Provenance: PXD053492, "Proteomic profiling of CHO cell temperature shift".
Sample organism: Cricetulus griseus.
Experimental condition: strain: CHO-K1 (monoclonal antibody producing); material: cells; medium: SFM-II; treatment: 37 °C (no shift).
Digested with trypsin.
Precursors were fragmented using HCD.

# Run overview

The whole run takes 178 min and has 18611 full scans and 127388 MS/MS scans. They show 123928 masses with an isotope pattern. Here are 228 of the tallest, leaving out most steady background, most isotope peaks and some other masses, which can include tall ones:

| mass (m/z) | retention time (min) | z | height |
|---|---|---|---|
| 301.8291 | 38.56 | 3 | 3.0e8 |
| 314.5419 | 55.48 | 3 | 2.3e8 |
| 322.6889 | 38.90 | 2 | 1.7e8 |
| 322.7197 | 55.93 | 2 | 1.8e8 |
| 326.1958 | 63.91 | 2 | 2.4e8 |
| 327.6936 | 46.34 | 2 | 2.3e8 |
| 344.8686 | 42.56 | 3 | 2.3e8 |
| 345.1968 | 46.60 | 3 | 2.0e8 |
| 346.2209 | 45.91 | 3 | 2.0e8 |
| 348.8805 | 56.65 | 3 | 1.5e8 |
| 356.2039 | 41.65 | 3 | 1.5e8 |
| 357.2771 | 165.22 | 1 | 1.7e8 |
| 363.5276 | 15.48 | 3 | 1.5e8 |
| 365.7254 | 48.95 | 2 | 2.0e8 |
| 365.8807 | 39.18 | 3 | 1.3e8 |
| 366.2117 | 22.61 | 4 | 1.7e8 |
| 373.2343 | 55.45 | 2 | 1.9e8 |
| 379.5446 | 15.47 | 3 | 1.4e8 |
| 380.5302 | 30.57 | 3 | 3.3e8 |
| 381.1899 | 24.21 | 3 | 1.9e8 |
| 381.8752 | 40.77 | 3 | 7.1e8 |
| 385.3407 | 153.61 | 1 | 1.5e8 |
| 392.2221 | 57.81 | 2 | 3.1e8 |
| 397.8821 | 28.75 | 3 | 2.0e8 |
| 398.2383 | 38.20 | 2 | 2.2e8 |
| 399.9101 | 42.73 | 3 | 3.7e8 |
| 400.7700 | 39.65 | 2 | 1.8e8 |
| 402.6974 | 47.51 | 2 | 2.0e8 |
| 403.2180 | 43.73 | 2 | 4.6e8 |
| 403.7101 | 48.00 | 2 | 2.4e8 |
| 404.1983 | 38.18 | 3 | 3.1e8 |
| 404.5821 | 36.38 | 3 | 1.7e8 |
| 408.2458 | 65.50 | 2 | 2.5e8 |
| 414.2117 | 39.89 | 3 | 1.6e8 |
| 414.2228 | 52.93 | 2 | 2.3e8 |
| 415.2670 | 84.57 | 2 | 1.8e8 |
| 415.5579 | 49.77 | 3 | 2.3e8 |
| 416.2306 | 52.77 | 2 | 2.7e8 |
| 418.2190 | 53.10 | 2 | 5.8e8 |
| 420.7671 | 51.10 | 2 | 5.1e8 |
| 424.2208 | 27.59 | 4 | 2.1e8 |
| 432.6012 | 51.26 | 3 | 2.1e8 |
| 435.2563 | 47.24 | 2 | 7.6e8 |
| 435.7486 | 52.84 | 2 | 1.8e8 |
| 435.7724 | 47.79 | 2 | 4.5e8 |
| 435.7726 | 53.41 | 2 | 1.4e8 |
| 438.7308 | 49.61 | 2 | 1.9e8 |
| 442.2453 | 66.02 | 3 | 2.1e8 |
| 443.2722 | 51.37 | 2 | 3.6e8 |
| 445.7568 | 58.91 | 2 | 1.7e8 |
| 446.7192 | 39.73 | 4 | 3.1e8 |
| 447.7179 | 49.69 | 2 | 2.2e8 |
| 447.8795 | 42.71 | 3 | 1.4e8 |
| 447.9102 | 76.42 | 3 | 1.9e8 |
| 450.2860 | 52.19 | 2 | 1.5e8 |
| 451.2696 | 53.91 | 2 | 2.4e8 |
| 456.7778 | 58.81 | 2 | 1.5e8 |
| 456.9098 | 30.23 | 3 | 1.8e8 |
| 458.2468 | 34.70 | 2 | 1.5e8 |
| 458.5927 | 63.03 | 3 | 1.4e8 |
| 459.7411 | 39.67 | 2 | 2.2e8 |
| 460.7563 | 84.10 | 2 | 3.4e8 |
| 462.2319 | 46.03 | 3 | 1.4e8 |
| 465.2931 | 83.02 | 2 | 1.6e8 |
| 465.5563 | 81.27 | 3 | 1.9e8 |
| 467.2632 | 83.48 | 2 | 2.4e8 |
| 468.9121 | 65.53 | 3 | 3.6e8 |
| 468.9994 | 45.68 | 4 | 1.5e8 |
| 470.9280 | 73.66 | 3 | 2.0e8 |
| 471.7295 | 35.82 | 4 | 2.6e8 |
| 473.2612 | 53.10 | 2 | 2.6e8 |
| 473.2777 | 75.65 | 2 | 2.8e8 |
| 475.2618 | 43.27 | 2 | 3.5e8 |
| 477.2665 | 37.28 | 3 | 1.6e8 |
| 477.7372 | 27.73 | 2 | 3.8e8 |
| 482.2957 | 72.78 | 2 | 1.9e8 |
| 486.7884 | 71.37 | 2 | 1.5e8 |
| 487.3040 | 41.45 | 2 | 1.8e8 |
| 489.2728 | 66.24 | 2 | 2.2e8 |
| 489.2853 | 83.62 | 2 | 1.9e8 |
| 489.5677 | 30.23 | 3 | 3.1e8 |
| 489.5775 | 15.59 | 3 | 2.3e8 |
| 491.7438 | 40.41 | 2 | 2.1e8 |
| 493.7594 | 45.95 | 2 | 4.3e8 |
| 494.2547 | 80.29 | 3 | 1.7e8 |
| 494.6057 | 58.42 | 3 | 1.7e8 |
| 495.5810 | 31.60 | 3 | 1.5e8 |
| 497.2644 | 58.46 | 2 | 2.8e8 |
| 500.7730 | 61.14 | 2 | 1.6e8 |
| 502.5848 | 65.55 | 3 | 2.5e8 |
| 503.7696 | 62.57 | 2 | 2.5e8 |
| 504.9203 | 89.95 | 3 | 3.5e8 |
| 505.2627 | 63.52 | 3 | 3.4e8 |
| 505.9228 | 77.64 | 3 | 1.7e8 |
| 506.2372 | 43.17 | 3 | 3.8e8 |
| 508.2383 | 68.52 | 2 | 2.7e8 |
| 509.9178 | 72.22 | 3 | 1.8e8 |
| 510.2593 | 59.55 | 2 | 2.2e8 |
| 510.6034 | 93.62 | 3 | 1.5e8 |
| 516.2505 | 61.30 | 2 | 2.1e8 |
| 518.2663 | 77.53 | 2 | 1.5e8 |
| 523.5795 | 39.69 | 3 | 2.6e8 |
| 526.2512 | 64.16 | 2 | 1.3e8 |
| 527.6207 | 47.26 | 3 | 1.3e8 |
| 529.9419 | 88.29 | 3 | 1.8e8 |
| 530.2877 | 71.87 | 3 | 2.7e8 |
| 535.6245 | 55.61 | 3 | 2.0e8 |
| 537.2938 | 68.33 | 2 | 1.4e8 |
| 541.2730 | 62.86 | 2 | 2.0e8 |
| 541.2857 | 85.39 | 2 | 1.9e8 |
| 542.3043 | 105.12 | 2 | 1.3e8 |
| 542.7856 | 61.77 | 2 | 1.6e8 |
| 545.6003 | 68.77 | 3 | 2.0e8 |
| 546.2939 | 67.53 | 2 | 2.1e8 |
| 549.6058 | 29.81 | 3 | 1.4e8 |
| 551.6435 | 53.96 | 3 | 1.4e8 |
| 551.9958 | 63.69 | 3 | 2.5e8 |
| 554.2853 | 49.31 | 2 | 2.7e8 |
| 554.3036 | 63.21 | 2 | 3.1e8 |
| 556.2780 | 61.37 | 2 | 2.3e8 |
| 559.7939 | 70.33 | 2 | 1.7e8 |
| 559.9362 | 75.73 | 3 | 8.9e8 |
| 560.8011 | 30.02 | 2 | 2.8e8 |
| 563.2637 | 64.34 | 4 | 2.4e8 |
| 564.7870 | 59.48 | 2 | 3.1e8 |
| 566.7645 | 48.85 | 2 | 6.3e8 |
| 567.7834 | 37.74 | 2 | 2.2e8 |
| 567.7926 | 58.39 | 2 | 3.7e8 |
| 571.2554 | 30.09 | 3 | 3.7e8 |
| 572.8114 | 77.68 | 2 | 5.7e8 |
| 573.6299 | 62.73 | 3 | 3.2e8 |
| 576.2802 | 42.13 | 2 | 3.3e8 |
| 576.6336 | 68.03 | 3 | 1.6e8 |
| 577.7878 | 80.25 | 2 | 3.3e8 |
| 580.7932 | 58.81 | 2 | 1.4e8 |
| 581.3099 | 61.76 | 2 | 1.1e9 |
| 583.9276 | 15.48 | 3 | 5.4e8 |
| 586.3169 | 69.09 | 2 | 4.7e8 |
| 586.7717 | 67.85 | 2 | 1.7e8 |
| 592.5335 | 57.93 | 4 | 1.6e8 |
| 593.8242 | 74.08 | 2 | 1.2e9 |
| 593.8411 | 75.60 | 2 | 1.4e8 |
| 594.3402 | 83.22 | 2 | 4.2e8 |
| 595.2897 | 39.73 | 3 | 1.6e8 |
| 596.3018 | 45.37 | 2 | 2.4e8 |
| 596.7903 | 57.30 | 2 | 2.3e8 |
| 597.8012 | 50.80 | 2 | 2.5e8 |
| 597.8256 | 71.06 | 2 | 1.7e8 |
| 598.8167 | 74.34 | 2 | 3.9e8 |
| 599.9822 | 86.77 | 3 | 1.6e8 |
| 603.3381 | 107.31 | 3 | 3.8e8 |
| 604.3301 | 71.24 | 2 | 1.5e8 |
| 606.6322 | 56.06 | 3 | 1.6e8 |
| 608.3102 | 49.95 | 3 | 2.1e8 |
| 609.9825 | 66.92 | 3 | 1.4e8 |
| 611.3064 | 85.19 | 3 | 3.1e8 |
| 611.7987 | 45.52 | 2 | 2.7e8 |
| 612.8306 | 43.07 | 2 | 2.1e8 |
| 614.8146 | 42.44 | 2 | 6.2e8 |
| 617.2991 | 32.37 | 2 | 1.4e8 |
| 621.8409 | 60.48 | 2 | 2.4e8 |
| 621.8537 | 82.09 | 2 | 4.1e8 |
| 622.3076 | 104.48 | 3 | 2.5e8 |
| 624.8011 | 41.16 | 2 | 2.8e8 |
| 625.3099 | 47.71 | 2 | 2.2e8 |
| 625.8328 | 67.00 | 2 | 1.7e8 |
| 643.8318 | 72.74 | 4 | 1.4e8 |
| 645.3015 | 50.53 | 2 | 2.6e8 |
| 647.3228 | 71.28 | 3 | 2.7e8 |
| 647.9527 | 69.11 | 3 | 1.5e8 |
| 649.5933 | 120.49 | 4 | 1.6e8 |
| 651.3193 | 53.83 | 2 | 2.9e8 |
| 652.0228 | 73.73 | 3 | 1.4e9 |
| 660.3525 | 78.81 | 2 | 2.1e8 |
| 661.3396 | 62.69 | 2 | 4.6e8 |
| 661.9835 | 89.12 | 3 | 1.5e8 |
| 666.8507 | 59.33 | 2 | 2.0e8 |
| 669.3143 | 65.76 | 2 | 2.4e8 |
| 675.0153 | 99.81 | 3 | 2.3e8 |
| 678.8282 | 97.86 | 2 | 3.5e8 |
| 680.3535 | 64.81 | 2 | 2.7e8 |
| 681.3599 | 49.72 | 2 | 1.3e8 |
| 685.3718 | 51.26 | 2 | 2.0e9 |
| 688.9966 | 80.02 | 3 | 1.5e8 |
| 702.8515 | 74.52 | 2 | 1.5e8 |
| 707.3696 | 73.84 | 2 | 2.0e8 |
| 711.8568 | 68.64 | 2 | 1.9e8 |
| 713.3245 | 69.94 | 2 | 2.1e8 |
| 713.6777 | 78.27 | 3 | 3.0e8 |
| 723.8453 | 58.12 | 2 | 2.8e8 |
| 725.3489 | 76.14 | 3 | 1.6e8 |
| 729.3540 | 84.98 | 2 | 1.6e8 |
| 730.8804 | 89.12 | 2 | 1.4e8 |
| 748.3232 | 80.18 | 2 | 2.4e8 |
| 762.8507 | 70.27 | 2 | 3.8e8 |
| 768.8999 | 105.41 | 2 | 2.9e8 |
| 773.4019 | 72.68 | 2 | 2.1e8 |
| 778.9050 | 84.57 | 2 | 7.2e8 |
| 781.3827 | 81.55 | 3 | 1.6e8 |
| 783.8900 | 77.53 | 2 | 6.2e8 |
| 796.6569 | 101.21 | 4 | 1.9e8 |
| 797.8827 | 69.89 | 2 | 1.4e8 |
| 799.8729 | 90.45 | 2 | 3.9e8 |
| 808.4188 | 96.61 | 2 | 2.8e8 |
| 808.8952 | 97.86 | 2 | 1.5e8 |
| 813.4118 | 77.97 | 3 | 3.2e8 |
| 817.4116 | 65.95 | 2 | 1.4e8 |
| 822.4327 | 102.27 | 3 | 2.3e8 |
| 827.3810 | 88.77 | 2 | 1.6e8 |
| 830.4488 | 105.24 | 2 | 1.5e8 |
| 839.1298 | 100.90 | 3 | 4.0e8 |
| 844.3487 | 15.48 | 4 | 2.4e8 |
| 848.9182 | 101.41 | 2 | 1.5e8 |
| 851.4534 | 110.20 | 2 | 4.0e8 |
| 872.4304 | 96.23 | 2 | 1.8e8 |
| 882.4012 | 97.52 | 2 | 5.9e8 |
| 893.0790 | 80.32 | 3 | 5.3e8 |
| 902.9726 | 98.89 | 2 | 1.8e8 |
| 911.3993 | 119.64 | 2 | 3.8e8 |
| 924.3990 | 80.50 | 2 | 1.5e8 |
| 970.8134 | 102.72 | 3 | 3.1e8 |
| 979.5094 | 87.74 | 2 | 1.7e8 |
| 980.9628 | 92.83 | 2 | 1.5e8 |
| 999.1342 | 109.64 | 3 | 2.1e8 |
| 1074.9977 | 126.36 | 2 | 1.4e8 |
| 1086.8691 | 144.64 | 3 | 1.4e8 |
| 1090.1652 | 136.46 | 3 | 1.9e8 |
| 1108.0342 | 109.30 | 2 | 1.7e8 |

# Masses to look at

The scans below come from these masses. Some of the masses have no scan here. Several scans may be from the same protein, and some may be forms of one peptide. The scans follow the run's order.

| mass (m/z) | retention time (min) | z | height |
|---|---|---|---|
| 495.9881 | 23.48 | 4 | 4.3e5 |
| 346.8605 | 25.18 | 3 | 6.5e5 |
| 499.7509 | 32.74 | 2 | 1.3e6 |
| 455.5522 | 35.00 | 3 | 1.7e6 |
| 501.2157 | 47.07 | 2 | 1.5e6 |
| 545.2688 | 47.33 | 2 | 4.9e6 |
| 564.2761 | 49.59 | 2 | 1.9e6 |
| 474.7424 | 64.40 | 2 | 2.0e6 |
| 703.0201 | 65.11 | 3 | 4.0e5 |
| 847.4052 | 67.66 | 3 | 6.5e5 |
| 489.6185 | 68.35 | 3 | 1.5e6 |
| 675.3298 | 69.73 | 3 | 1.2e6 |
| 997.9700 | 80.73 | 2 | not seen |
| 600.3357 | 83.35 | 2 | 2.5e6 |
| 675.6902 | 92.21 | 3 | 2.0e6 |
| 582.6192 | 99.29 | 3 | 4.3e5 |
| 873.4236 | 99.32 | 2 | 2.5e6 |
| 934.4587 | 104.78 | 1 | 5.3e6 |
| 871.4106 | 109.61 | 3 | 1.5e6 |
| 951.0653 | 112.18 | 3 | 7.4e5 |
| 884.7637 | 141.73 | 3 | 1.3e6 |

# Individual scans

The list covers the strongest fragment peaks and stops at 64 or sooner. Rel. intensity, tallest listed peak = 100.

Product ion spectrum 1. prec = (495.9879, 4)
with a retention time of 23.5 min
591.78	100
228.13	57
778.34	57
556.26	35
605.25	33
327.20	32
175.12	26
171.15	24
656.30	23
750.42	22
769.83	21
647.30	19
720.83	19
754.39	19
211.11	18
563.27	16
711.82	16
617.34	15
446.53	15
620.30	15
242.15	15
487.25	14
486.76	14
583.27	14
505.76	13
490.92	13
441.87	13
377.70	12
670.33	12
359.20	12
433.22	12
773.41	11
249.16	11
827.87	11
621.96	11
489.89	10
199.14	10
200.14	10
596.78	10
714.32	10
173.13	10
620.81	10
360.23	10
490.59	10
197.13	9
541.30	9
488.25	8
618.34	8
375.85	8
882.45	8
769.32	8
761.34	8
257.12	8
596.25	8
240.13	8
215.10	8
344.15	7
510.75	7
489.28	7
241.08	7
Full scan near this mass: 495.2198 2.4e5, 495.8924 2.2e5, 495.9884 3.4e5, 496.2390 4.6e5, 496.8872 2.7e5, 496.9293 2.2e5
Assigned peaks: [(171.15, "internal VV-CO"), (175.12, "y1"), (199.14, "internal VV"), (200.14, "a2"), (211.11, "b2-NH3"), (215.10, "internal VD"), (228.13, "b2"), (257.12, "internal QQ"), (327.20, "b3"), (360.23, "y3"), (375.85, "y9 3+"), (377.70, "y6 2+"), (433.22, "y7-NH3 2+"), (489.28, "y4"), (505.76, "y8 2+"), (563.27, "y9 2+"), (583.27, "y10-NH3 2+"), (591.78, "y10 2+"), (647.30, "y11-H2O 2+"), (656.30, "y11 2+"), (670.33, "b6"), (711.82, "y12-H2O 2+"), (720.83, "y12 2+"), (754.39, "y6"), (769.83, "y13-NH3 2+"), (778.34, "y13 2+"), (827.87, "y14 2+"), (882.45, "y7")]
Call: VQVVDEEGDQQHQEGKR (confident)
Source protein: LOW QUALITY PROTEIN: transcription factor Sp3 isoform X2 (Sp3, A0A9J7G4N4)

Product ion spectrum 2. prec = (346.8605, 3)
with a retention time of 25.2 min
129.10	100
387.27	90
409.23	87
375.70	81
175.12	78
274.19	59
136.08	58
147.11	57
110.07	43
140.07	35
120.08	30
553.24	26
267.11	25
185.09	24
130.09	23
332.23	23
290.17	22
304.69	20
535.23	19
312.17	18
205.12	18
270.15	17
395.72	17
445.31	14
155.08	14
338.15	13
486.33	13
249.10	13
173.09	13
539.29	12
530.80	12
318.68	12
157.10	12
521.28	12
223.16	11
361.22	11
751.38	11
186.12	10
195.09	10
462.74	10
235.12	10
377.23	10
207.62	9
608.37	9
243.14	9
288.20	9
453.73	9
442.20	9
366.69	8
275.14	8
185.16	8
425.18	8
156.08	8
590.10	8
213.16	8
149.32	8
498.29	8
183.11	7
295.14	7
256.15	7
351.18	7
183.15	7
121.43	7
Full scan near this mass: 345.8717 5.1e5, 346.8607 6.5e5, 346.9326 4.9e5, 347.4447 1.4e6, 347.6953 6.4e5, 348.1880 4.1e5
Assigned peaks: [(110.07, "imm(H)"), (175.12, "y1"), (249.10, "b2-H2O"), (267.11, "b2"), (274.19, "y2"), (338.15, "b3"), (387.27, "y3"), (425.18, "b4"), (486.33, "y4"), (535.23, "b5-H2O"), (553.24, "b5")]
Call: EHASQVLVR (confident)
Source protein: Vitamin K-dependent protein S (Pros1, A0A8C2LN33)

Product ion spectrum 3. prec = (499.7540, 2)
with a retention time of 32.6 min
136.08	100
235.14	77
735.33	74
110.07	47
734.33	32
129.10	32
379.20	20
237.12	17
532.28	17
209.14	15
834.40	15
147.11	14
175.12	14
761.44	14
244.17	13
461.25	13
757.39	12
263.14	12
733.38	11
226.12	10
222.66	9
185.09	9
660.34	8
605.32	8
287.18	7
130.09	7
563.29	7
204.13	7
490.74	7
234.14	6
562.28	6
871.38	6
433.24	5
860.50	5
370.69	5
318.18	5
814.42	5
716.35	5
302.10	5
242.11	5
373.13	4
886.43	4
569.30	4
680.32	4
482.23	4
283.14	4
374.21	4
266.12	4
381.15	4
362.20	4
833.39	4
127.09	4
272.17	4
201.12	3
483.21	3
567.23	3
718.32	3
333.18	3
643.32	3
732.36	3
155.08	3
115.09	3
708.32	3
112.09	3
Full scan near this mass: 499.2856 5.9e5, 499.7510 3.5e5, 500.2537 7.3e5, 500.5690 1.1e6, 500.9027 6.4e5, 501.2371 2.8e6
Assigned peaks: [(112.09, "imm(R-NH3)"), (175.12, "y1"), (185.09, "b2"), (226.12, "internal AGP"), (242.11, "b3"), (283.14, "internal GPQ"), (370.69, "y8-NH3 2+"), (374.21, "y4"), (379.20, "y8 2+"), (461.25, "y5"), (532.28, "y6"), (643.32, "y7-NH3"), (660.34, "y7"), (757.39, "y8"), (814.42, "y9")]
Call: [Acetyl]-AAGPQASGAAR (confident)
Source protein: DNA-directed RNA polymerase I subunit RPA34 (A0A8C2N2E4)

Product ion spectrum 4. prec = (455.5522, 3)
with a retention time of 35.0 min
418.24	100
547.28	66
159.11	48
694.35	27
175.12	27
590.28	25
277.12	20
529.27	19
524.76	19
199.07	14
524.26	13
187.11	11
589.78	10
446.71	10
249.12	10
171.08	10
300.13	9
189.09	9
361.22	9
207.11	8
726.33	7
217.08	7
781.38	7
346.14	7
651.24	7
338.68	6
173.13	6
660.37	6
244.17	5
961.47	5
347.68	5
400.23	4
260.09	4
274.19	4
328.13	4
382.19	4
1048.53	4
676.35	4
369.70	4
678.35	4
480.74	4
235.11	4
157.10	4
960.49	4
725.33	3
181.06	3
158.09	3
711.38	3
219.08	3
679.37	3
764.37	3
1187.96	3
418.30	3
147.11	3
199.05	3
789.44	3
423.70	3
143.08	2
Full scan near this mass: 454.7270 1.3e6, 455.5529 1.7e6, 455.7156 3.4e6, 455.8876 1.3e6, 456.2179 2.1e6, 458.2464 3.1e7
Assigned peaks: [(158.09, "y1-NH3"), (159.11, "a2"), (175.12, "y1"), (187.11, "b2"), (260.09, "internal SGD"), (300.13, "b3-H2O"), (480.74, "y8 2+"), (524.26, "y9 2+"), (529.27, "y4-H2O"), (547.28, "y4"), (589.78, "y10 2+"), (660.37, "y5")]
Call: SVMSGDQLKEDR (confident)
Source protein: GTPase-activating protein and VPS9 domain-containing protein 1 (Gapvd1, A0A8C2QG51)
Looks chimeric with: ESFEGSVR (2+), giving b2 217.08, y2 274.19, y3 361.22, y4 418.24, y6 694.35, y7 781.38

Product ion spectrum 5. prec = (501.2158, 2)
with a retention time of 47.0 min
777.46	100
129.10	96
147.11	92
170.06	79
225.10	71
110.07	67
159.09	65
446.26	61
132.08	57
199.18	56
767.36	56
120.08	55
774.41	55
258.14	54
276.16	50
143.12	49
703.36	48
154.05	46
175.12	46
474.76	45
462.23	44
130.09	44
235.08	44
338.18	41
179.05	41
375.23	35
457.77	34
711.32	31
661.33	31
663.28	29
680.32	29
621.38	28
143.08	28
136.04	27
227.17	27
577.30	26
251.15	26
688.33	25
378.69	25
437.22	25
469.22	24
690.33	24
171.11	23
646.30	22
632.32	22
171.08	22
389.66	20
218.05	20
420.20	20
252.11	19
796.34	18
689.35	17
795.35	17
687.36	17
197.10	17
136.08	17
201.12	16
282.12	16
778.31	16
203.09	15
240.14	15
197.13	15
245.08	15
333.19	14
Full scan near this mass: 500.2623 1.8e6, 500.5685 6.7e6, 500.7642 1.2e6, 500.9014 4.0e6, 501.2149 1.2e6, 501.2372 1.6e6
Assigned peaks: none
Call: unassigned

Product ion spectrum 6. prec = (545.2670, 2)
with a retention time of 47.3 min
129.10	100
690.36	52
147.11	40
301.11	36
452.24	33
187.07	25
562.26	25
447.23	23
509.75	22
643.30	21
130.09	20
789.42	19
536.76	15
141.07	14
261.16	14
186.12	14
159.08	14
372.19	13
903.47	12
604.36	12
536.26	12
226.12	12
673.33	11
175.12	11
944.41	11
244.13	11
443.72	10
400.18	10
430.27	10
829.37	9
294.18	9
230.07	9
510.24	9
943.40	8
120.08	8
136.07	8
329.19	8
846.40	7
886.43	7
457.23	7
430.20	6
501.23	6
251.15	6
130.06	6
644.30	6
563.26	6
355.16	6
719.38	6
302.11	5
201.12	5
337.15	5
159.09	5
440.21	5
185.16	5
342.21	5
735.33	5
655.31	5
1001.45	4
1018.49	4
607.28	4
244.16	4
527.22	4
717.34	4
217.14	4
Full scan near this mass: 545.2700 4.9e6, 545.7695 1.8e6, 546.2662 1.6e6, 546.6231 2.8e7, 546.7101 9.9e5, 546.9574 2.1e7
Assigned peaks: none
Call: unidentified

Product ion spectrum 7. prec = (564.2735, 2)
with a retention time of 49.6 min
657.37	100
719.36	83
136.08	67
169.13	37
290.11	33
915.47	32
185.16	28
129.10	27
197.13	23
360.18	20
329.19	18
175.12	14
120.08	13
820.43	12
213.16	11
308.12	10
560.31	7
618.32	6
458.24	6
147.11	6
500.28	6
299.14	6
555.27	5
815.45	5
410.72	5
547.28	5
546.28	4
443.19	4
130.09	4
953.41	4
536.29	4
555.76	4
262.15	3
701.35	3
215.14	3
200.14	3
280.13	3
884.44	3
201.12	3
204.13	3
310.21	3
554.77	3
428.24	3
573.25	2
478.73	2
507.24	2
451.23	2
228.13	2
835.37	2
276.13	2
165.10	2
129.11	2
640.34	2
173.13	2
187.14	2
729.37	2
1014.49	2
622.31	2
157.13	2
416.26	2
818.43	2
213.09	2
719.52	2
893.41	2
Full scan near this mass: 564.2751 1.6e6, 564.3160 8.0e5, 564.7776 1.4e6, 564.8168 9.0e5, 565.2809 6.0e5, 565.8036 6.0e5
Assigned peaks: [(129.11, "imm(R)"), (136.08, "imm(Y)"), (175.12, "y1"), (280.13, "a3"), (290.11, "b3-H2O"), (299.14, "internal PGSG"), (308.12, "b3"), (329.19, "y7 2+"), (410.72, "y8 2+"), (416.26, "y4"), (555.27, "p-H2O 2+"), (555.76, "p-NH3 2+"), (560.31, "y6"), (640.34, "y7-NH3"), (657.37, "y7"), (820.43, "y8")]
Call: GSYYPGSGIAR (confident)
Source protein: Vitamin K-dependent protein S (Pros1, A0A8C2LN33)

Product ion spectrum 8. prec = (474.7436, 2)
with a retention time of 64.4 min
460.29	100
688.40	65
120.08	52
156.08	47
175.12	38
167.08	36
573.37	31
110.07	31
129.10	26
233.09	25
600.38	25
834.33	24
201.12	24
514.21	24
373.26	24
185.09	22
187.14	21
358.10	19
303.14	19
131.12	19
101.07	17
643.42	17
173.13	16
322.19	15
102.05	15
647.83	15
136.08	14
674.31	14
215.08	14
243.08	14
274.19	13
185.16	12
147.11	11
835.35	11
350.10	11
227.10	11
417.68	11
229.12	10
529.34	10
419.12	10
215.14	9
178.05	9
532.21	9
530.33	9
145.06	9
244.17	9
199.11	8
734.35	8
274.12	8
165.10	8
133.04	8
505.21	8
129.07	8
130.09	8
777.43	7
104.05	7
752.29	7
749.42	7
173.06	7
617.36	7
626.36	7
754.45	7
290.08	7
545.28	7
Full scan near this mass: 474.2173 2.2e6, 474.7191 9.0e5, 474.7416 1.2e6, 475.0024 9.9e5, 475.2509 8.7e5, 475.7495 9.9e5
Assigned peaks: [(102.05, "a1"), (104.05, "imm(M)"), (175.12, "y1"), (233.09, "a2"), (243.08, "b2-H2O"), (274.19, "y2"), (358.10, "b3-H2O"), (373.26, "y3"), (460.29, "y4"), (573.37, "y5"), (688.40, "y6")]
Call: EMDLSVVR (confident)
Source protein: Nuclear factor NF-kappa-B p105 subunit (H671_1g2191, A0A061IK11)

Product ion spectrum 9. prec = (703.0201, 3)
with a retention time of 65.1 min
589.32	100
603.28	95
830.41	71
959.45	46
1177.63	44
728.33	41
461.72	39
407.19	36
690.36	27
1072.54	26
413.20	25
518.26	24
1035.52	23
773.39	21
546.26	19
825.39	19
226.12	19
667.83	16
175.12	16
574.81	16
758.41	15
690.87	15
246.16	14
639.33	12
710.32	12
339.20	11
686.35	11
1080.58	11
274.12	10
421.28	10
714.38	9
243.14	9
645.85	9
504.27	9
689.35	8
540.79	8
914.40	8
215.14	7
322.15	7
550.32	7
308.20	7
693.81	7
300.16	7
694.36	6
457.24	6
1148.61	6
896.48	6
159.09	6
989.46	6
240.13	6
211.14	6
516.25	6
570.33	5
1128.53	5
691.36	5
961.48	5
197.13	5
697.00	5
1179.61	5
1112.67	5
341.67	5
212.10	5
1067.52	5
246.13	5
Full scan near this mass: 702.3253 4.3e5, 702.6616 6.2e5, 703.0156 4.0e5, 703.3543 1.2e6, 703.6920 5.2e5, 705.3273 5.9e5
Assigned peaks: [(175.12, "y1"), (211.14, "internal PI"), (215.14, "internal LE-CO"), (243.14, "internal LE"), (246.16, "y2"), (300.16, "internal LEG"), (308.20, "internal PPI"), (322.15, "b3"), (407.19, "y9-NH3 2+"), (413.20, "b8 2+"), (421.28, "internal PPIL"), (461.72, "b9 2+"), (518.26, "b10 2+"), (546.26, "y5"), (574.81, "b11 2+"), (603.28, "y6"), (639.33, "b12 2+"), (667.83, "b13 2+"), (690.36, "y14 2+"), (710.32, "b7-H2O"), (728.33, "b7"), (773.39, "y8"), (825.39, "b8"), (830.41, "y9"), (959.45, "y10"), (1035.52, "b10"), (1072.54, "y11"), (1148.61, "b11")]
Call: PSHPPPDPPILEGAVGGNEAR (confident)
Source protein: GTPase-activating protein and VPS9 domain-containing protein 1 (Gapvd1, A0A8C2QG51)

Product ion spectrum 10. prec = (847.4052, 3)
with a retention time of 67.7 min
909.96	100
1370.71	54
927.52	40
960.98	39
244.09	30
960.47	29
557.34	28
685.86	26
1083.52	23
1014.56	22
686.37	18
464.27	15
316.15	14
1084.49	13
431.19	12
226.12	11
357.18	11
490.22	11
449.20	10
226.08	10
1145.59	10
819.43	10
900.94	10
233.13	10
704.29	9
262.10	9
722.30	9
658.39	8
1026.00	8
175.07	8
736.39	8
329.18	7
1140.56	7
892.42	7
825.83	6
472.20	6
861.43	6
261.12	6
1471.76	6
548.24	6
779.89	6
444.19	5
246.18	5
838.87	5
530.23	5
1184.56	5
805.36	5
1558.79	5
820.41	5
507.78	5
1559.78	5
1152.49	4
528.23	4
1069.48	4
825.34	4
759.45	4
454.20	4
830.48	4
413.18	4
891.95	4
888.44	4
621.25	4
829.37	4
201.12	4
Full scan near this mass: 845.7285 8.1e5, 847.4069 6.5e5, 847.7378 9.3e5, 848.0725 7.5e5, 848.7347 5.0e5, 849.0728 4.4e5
Assigned peaks: [(175.07, "b2"), (201.12, "internal SL"), (226.12, "internal PQ"), (233.13, "internal PY-CO"), (244.09, "b3-H2O"), (261.12, "internal PY"), (262.10, "b3"), (316.15, "internal SLD"), (357.18, "b4-H2O"), (444.19, "internal PQMS"), (449.20, "internal TPYS"), (464.27, "y9 2+"), (472.20, "b5-H2O"), (490.22, "b5"), (507.78, "y10 2+"), (557.34, "y5"), (621.25, "b6"), (658.39, "y6"), (685.86, "y13 2+"), (704.29, "b7-H2O"), (722.30, "b7"), (736.39, "y14 2+"), (759.45, "y7"), (779.89, "y15 2+"), (830.48, "y8"), (861.43, "y16 2+"), (900.94, "y17-H2O 2+"), (909.96, "y17 2+"), (927.52, "y9"), (960.47, "y18 2+"), (960.98, "y18 2+ M+1"), (1014.56, "y10"), (1026.00, "y19 2+"), (1083.52, "y20 2+"), (1145.59, "y11"), (1152.49, "b11-H2O"), (1370.71, "y13"), (1471.76, "y14"), (1558.79, "y15")]
Call: SSSLDMTPYSTPQMSPATTPANKK (confident)
Source protein: GTPase-activating protein and VPS9 domain-containing protein 1 (Gapvd1, A0A8C2QG51)

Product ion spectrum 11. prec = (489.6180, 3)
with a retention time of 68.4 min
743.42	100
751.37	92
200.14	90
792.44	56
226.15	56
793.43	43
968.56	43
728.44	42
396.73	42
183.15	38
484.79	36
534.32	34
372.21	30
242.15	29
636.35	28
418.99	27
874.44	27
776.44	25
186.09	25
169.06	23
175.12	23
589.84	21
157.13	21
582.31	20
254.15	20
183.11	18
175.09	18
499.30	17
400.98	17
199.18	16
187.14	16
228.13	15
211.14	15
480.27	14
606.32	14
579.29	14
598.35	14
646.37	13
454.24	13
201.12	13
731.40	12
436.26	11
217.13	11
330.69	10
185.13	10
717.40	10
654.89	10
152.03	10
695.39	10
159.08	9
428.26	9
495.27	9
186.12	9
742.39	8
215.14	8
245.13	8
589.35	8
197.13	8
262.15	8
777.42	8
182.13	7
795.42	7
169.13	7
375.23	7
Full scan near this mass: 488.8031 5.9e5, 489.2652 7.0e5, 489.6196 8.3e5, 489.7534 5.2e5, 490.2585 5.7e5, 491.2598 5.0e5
Assigned peaks: [(159.08, "b2"), (175.12, "y1"), (186.12, "y3 2+"), (254.15, "b3-H2O"), (372.21, "y7 2+"), (428.26, "y4"), (436.26, "y8 2+"), (484.79, "b9 2+"), (534.32, "y10 2+"), (589.84, "y11-NH3 2+"), (598.35, "y11 2+"), (646.37, "y6"), (654.89, "y12 2+"), (743.42, "y7"), (968.56, "b9")]
Call: GTLQVPKPFAGPVR (confident)
Source protein: Oxysterol-binding protein (Osbpl3, A0A8C2MEM6)

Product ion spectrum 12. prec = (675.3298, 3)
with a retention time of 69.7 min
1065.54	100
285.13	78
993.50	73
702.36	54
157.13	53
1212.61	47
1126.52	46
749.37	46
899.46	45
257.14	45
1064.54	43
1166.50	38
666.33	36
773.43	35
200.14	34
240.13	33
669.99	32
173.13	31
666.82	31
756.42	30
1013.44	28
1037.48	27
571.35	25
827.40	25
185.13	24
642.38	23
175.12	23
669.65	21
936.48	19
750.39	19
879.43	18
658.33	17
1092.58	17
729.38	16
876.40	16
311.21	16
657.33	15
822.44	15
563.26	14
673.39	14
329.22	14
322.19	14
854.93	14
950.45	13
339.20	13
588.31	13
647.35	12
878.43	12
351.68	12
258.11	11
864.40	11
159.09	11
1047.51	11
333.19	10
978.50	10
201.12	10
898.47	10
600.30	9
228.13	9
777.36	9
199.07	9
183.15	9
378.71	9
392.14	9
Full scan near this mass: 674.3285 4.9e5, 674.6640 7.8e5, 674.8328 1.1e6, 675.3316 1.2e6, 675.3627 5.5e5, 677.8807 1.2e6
Assigned peaks: [(175.12, "y1"), (351.68, "b7 2+"), (563.26, "y4"), (588.31, "b6"), (669.65, "p-NH3 3+"), (669.99, "p-NH3 3+ M+1"), (702.36, "b7"), (898.47, "b9"), (1013.44, "y8"), (1126.52, "y9")]
Call: AGSKPFNPVLGETYEC[Carbamidomethyl]VR (probable)
Source protein: Oxysterol-binding protein (Osbpl3, A0A8C2MEM6)

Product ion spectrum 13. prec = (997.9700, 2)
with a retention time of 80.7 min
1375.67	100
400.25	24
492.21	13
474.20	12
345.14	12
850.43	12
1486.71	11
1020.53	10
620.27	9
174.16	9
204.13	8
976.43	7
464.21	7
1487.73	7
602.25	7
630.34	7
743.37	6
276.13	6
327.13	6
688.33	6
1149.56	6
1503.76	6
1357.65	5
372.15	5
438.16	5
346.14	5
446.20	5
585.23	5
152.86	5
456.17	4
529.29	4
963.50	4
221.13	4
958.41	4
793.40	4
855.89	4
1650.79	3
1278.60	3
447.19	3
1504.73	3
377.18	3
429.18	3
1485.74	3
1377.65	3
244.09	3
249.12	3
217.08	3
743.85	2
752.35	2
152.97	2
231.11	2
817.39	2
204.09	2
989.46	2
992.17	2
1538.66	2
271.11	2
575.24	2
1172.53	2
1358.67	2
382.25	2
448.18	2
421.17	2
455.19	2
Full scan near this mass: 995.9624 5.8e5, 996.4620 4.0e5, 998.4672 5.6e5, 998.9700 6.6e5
Assigned peaks: [(204.13, "y2"), (217.08, "internal DT"), (221.13, "internal TF-CO"), (231.11, "internal TF-H2O"), (244.09, "b3"), (249.12, "internal TF"), (276.13, "internal FQ"), (327.13, "b4-H2O"), (345.14, "b4"), (377.18, "internal TFQ"), (400.25, "y4"), (464.21, "a5"), (474.20, "b5-H2O"), (492.21, "b5"), (529.29, "y5"), (602.25, "b6-H2O"), (620.27, "b6"), (630.34, "y6"), (688.33, "y13 2+"), (743.37, "y14-H2O 2+"), (743.85, "y14-NH3 2+"), (793.40, "y7"), (817.39, "y15-NH3 2+"), (850.43, "y8"), (963.50, "y9"), (989.46, "p-NH3 2+"), (1020.53, "y10"), (1149.56, "y11"), (1278.60, "y12"), (1357.65, "y13-H2O"), (1375.67, "y13"), (1485.74, "y14-H2O"), (1486.71, "y14-NH3"), (1503.76, "y14"), (1650.79, "y15")]
Call: GADTFQPEEGLGYTEPVGK (confident)
Source protein: DNA-directed RNA polymerase I subunit RPA34 (A0A8C2N2E4)

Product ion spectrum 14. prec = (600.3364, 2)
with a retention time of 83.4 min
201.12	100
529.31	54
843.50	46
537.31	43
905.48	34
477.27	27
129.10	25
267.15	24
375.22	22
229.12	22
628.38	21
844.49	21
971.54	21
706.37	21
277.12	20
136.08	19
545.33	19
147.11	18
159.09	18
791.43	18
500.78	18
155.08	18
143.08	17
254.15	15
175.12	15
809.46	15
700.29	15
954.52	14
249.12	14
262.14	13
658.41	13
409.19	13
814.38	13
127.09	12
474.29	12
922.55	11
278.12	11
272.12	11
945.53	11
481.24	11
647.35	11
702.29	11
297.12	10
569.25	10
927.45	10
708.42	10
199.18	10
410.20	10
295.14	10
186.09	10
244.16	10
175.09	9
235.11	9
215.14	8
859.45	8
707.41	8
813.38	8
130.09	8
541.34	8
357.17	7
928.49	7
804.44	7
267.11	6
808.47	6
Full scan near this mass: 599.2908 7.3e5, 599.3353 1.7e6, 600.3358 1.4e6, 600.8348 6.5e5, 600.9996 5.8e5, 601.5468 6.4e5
Assigned peaks: [(129.10, "y1-H2O"), (130.09, "y1-NH3"), (147.11, "y1"), (201.12, "a2"), (229.12, "b2"), (262.14, "y2"), (357.17, "b3"), (375.22, "y3"), (474.29, "y4"), (477.27, "y9-H2O 2+"), (545.33, "y5"), (658.41, "y6"), (843.50, "y8"), (954.52, "y9-NH3"), (971.54, "y9")]
Call: DIQGQLAVLDK (confident)
Source protein: Vitamin K-dependent protein S (Pros1, A0A8C2LN33)

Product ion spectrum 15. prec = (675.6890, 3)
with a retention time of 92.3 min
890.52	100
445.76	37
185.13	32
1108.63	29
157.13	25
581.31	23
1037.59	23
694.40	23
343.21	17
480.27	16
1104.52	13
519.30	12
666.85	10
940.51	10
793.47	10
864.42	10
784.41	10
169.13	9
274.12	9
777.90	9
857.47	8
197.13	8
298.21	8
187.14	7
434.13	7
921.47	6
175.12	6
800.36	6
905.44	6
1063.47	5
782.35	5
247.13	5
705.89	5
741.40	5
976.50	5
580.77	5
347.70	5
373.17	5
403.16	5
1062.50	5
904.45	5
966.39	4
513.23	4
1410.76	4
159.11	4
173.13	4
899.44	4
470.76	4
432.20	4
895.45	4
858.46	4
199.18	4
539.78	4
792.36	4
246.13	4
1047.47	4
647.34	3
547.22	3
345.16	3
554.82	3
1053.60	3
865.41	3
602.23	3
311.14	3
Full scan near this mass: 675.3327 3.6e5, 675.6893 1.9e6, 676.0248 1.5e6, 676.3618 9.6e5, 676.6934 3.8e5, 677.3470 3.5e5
Assigned peaks: [(157.13, "a2"), (169.13, "internal PV-CO"), (175.12, "y1"), (185.13, "b2"), (197.13, "internal PV"), (246.13, "internal LC[Carbamidomethyl]-CO"), (274.12, "internal LC[Carbamidomethyl]"), (298.21, "b3"), (343.21, "y3"), (347.70, "y6 2+"), (434.13, "internal C[Carbamidomethyl]SAD"), (445.76, "y8 2+"), (480.27, "y4"), (519.30, "y9 2+"), (554.82, "y10 2+"), (581.31, "y5"), (694.40, "y6"), (784.41, "y15 2+"), (793.47, "y7"), (800.36, "b8-H2O"), (864.42, "y16 2+"), (890.52, "y8"), (1037.59, "y9"), (1108.63, "y10")]
Call: LALC[Carbamidomethyl]SADSVAFPVLTHPAR (confident)
Source protein: GTPase-activating protein and VPS9 domain-containing protein 1 (Gapvd1, A0A8C2QG51)

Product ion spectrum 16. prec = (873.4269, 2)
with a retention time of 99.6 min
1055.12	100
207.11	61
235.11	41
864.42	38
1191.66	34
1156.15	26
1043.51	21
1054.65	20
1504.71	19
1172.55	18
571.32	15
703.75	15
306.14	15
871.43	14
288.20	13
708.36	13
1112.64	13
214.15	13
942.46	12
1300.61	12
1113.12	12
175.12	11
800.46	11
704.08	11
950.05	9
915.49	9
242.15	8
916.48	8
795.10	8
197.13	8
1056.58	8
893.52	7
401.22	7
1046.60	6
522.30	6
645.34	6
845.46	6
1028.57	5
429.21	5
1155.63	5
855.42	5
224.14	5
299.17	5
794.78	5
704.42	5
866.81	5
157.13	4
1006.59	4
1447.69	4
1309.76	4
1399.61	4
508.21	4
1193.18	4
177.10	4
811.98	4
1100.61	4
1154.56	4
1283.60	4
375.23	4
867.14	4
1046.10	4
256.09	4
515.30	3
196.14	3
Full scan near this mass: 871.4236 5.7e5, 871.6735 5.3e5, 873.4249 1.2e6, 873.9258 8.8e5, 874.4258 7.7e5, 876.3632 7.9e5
Assigned peaks: [(175.12, "y1"), (214.15, "a2"), (224.14, "b2-H2O"), (242.15, "b2"), (299.17, "b3"), (375.23, "y3"), (429.21, "b4-NH3"), (522.30, "y4"), (708.36, "y6"), (864.42, "p-H2O 2+"), (871.43, "y7"), (942.46, "y8"), (1043.51, "y9"), (1172.55, "y10"), (1283.60, "y11-NH3"), (1300.61, "y11"), (1447.69, "y12"), (1504.71, "y13")]
Call: QLGFQETAYGEFLSR (confident)
Source protein: GTPase-activating protein and VPS9 domain-containing protein 1 (Gapvd1, A0A8C2QG51)

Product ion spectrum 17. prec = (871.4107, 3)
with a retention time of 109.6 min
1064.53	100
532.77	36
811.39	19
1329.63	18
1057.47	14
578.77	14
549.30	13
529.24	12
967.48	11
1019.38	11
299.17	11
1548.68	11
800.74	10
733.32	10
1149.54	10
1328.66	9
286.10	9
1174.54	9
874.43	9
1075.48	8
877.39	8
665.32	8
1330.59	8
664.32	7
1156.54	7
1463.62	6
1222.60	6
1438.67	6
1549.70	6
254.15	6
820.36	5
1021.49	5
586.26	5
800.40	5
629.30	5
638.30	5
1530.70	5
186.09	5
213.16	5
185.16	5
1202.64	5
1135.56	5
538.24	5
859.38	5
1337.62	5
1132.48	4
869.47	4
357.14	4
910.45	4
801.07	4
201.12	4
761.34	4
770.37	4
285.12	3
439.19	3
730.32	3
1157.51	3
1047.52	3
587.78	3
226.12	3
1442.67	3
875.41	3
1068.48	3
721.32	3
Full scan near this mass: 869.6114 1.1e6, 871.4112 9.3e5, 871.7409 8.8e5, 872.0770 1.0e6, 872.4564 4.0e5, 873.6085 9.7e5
Assigned peaks: [(201.12, "internal TV"), (226.12, "internal APG"), (254.15, "internal PGV"), (439.19, "b4"), (529.24, "b10-H2O 2+"), (532.77, "y10 2+"), (538.24, "b10 2+"), (549.30, "y5"), (578.77, "b11-H2O 2+"), (586.26, "b5"), (587.78, "b11 2+"), (629.30, "b12-H2O 2+"), (638.30, "b12 2+"), (664.32, "y6"), (730.32, "b14-H2O 2+"), (733.32, "b6"), (811.39, "y7"), (820.36, "b7"), (859.38, "b8-H2O"), (877.39, "b8"), (910.45, "y8"), (967.48, "y9"), (1047.52, "y10-NH3"), (1057.47, "b10-H2O"), (1064.53, "y10"), (1075.48, "b10"), (1135.56, "y11"), (1156.54, "b11-H2O"), (1174.54, "b11"), (1222.60, "y12"), (1337.62, "y13"), (1438.67, "y14"), (1530.70, "b15-H2O"), (1548.68, "b15")]
Call: DVSHFFSGPTVTDSAPGVFDSISSR (confident)
Source protein: Oxysterol-binding protein (Osbpl3, A0A8C2MEM6)

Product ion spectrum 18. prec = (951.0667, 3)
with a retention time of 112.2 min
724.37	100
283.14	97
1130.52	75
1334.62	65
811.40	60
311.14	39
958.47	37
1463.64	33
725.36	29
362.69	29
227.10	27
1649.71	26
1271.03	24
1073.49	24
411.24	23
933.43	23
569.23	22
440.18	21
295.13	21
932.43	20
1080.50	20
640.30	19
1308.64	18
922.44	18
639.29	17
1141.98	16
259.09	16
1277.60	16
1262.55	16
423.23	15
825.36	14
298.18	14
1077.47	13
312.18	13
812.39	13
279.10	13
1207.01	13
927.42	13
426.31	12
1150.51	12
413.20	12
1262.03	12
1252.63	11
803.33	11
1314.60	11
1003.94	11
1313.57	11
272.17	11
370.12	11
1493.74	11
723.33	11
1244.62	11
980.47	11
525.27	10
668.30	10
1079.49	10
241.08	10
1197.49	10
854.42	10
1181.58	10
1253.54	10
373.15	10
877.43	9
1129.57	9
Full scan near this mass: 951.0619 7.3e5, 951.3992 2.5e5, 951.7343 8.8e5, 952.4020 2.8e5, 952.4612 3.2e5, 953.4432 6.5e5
Assigned peaks: [(241.08, "internal EE-H2O"), (259.09, "internal EE"), (283.14, "a2"), (311.14, "b2"), (312.18, "y2"), (362.69, "y6 2+"), (373.15, "internal WEG"), (411.24, "y3"), (413.20, "internal PTDV"), (440.18, "b3"), (569.23, "b4"), (639.29, "y11 2+"), (723.33, "y13-H2O 2+"), (724.37, "y6"), (811.40, "y7"), (825.36, "y14 2+"), (927.42, "y16 2+"), (958.47, "y8"), (1003.94, "y18-H2O 2+"), (1073.49, "y9"), (1077.47, "y19 2+"), (1130.52, "y10"), (1141.98, "y20 2+"), (1197.49, "y21-H2O 2+"), (1262.03, "y22-H2O 2+"), (1271.03, "y22 2+"), (1277.60, "y11"), (1334.62, "y12"), (1463.64, "y13"), (1649.71, "y14")]
Call: FYEEEENGGFWEGFGDFSPTDVHR (confident)
Source protein: Nuclear factor NF-kappa-B p105 subunit (H671_1g2191, A0A061IK11)

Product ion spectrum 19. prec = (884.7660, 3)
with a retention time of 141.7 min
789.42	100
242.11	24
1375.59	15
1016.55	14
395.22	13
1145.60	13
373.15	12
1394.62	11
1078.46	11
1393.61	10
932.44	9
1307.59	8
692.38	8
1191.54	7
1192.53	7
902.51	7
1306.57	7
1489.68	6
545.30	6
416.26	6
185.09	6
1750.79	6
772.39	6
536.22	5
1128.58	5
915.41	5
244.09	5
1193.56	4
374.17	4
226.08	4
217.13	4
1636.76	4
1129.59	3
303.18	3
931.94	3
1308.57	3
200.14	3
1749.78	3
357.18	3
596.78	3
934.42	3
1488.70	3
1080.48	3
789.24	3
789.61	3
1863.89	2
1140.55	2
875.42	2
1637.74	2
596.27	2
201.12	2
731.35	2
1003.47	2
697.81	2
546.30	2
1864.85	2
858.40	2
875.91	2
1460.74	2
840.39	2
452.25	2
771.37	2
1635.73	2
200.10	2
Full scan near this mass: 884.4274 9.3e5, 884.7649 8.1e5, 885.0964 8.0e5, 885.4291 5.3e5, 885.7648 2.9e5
Assigned peaks: none
Call: unassigned

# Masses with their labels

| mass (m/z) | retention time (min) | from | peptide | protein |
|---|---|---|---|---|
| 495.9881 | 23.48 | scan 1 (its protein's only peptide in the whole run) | VQVVDEEGDQQHQEGKR | Sp3 (rests on one peptide) |
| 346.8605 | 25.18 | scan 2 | EHASQVLVR | Pros1 |
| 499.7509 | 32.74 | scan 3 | [Acetyl]-AAGPQASGAAR | DNA-directed RNA polymerase I subunit RPA34 (A0A8C2N2E4) |
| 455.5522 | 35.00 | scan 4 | SVMSGDQLKEDR | Gapvd1 |
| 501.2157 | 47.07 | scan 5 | no label | - |
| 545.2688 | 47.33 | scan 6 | no label | - |
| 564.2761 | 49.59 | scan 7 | GSYYPGSGIAR | Pros1 |
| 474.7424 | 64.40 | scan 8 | EMDLSVVR | Nuclear factor NF-kappa-B p105 subunit (A0A061IK11) |
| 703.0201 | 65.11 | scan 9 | PSHPPPDPPILEGAVGGNEAR | Gapvd1 |
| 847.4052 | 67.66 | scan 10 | SSSLDMTPYSTPQMSPATTPANKK | Gapvd1 |
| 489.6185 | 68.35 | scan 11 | GTLQVPKPFAGPVR | Osbpl3 |
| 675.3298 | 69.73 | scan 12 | AGSKPFNPVLGETYEC[Carbamidomethyl]VR | Osbpl3 |
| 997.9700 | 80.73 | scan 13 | GADTFQPEEGLGYTEPVGK | DNA-directed RNA polymerase I subunit RPA34 (A0A8C2N2E4) |
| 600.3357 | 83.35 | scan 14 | DIQGQLAVLDK | Pros1 |
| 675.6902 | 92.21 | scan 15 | LALC[Carbamidomethyl]SADSVAFPVLTHPAR | Gapvd1 |
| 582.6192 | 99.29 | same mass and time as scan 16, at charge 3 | QLGFQETAYGEFLSR | Gapvd1 |
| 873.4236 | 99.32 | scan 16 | QLGFQETAYGEFLSR | Gapvd1 |
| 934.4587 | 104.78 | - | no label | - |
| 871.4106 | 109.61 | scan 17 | DVSHFFSGPTVTDSAPGVFDSISSR | Osbpl3 |
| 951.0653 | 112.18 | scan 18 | FYEEEENGGFWEGFGDFSPTDVHR | Nuclear factor NF-kappa-B p105 subunit (A0A061IK11) |
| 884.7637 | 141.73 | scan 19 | no label | - |

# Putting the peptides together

- Scans 2, 7 and 14: 3 peptides of Vitamin K-dependent protein S (Pros1, A0A8C2LN33). These scans cover residues 30-38, 482-492 and 598-608 of its 675 residues.
- Scans 3 and 13: 2 peptides of DNA-directed RNA polymerase I subunit RPA34 (A0A8C2N2E4). These scans cover residues 2-12 and 250-268 of its 450 residues.
- Scans 4, 9, 10, 15 and 16: 5 peptides of GTPase-activating protein and VPS9 domain-containing protein 1 (Gapvd1, A0A8C2QG51). These scans cover residues 88-102, 423-434, 452-475, 877-897 and 1133-1151 of its 1485 residues.
- Scans 8 and 18: 2 peptides of Nuclear factor NF-kappa-B p105 subunit (H671_1g2191, A0A061IK11). These scans cover residues 370-377 and 448-471 of its 1137 residues.
- Scans 11, 12 and 17: 3 peptides of Oxysterol-binding protein (Osbpl3, A0A8C2MEM6). These scans cover residues 157-181, 286-299 and 599-616 of its 886 residues.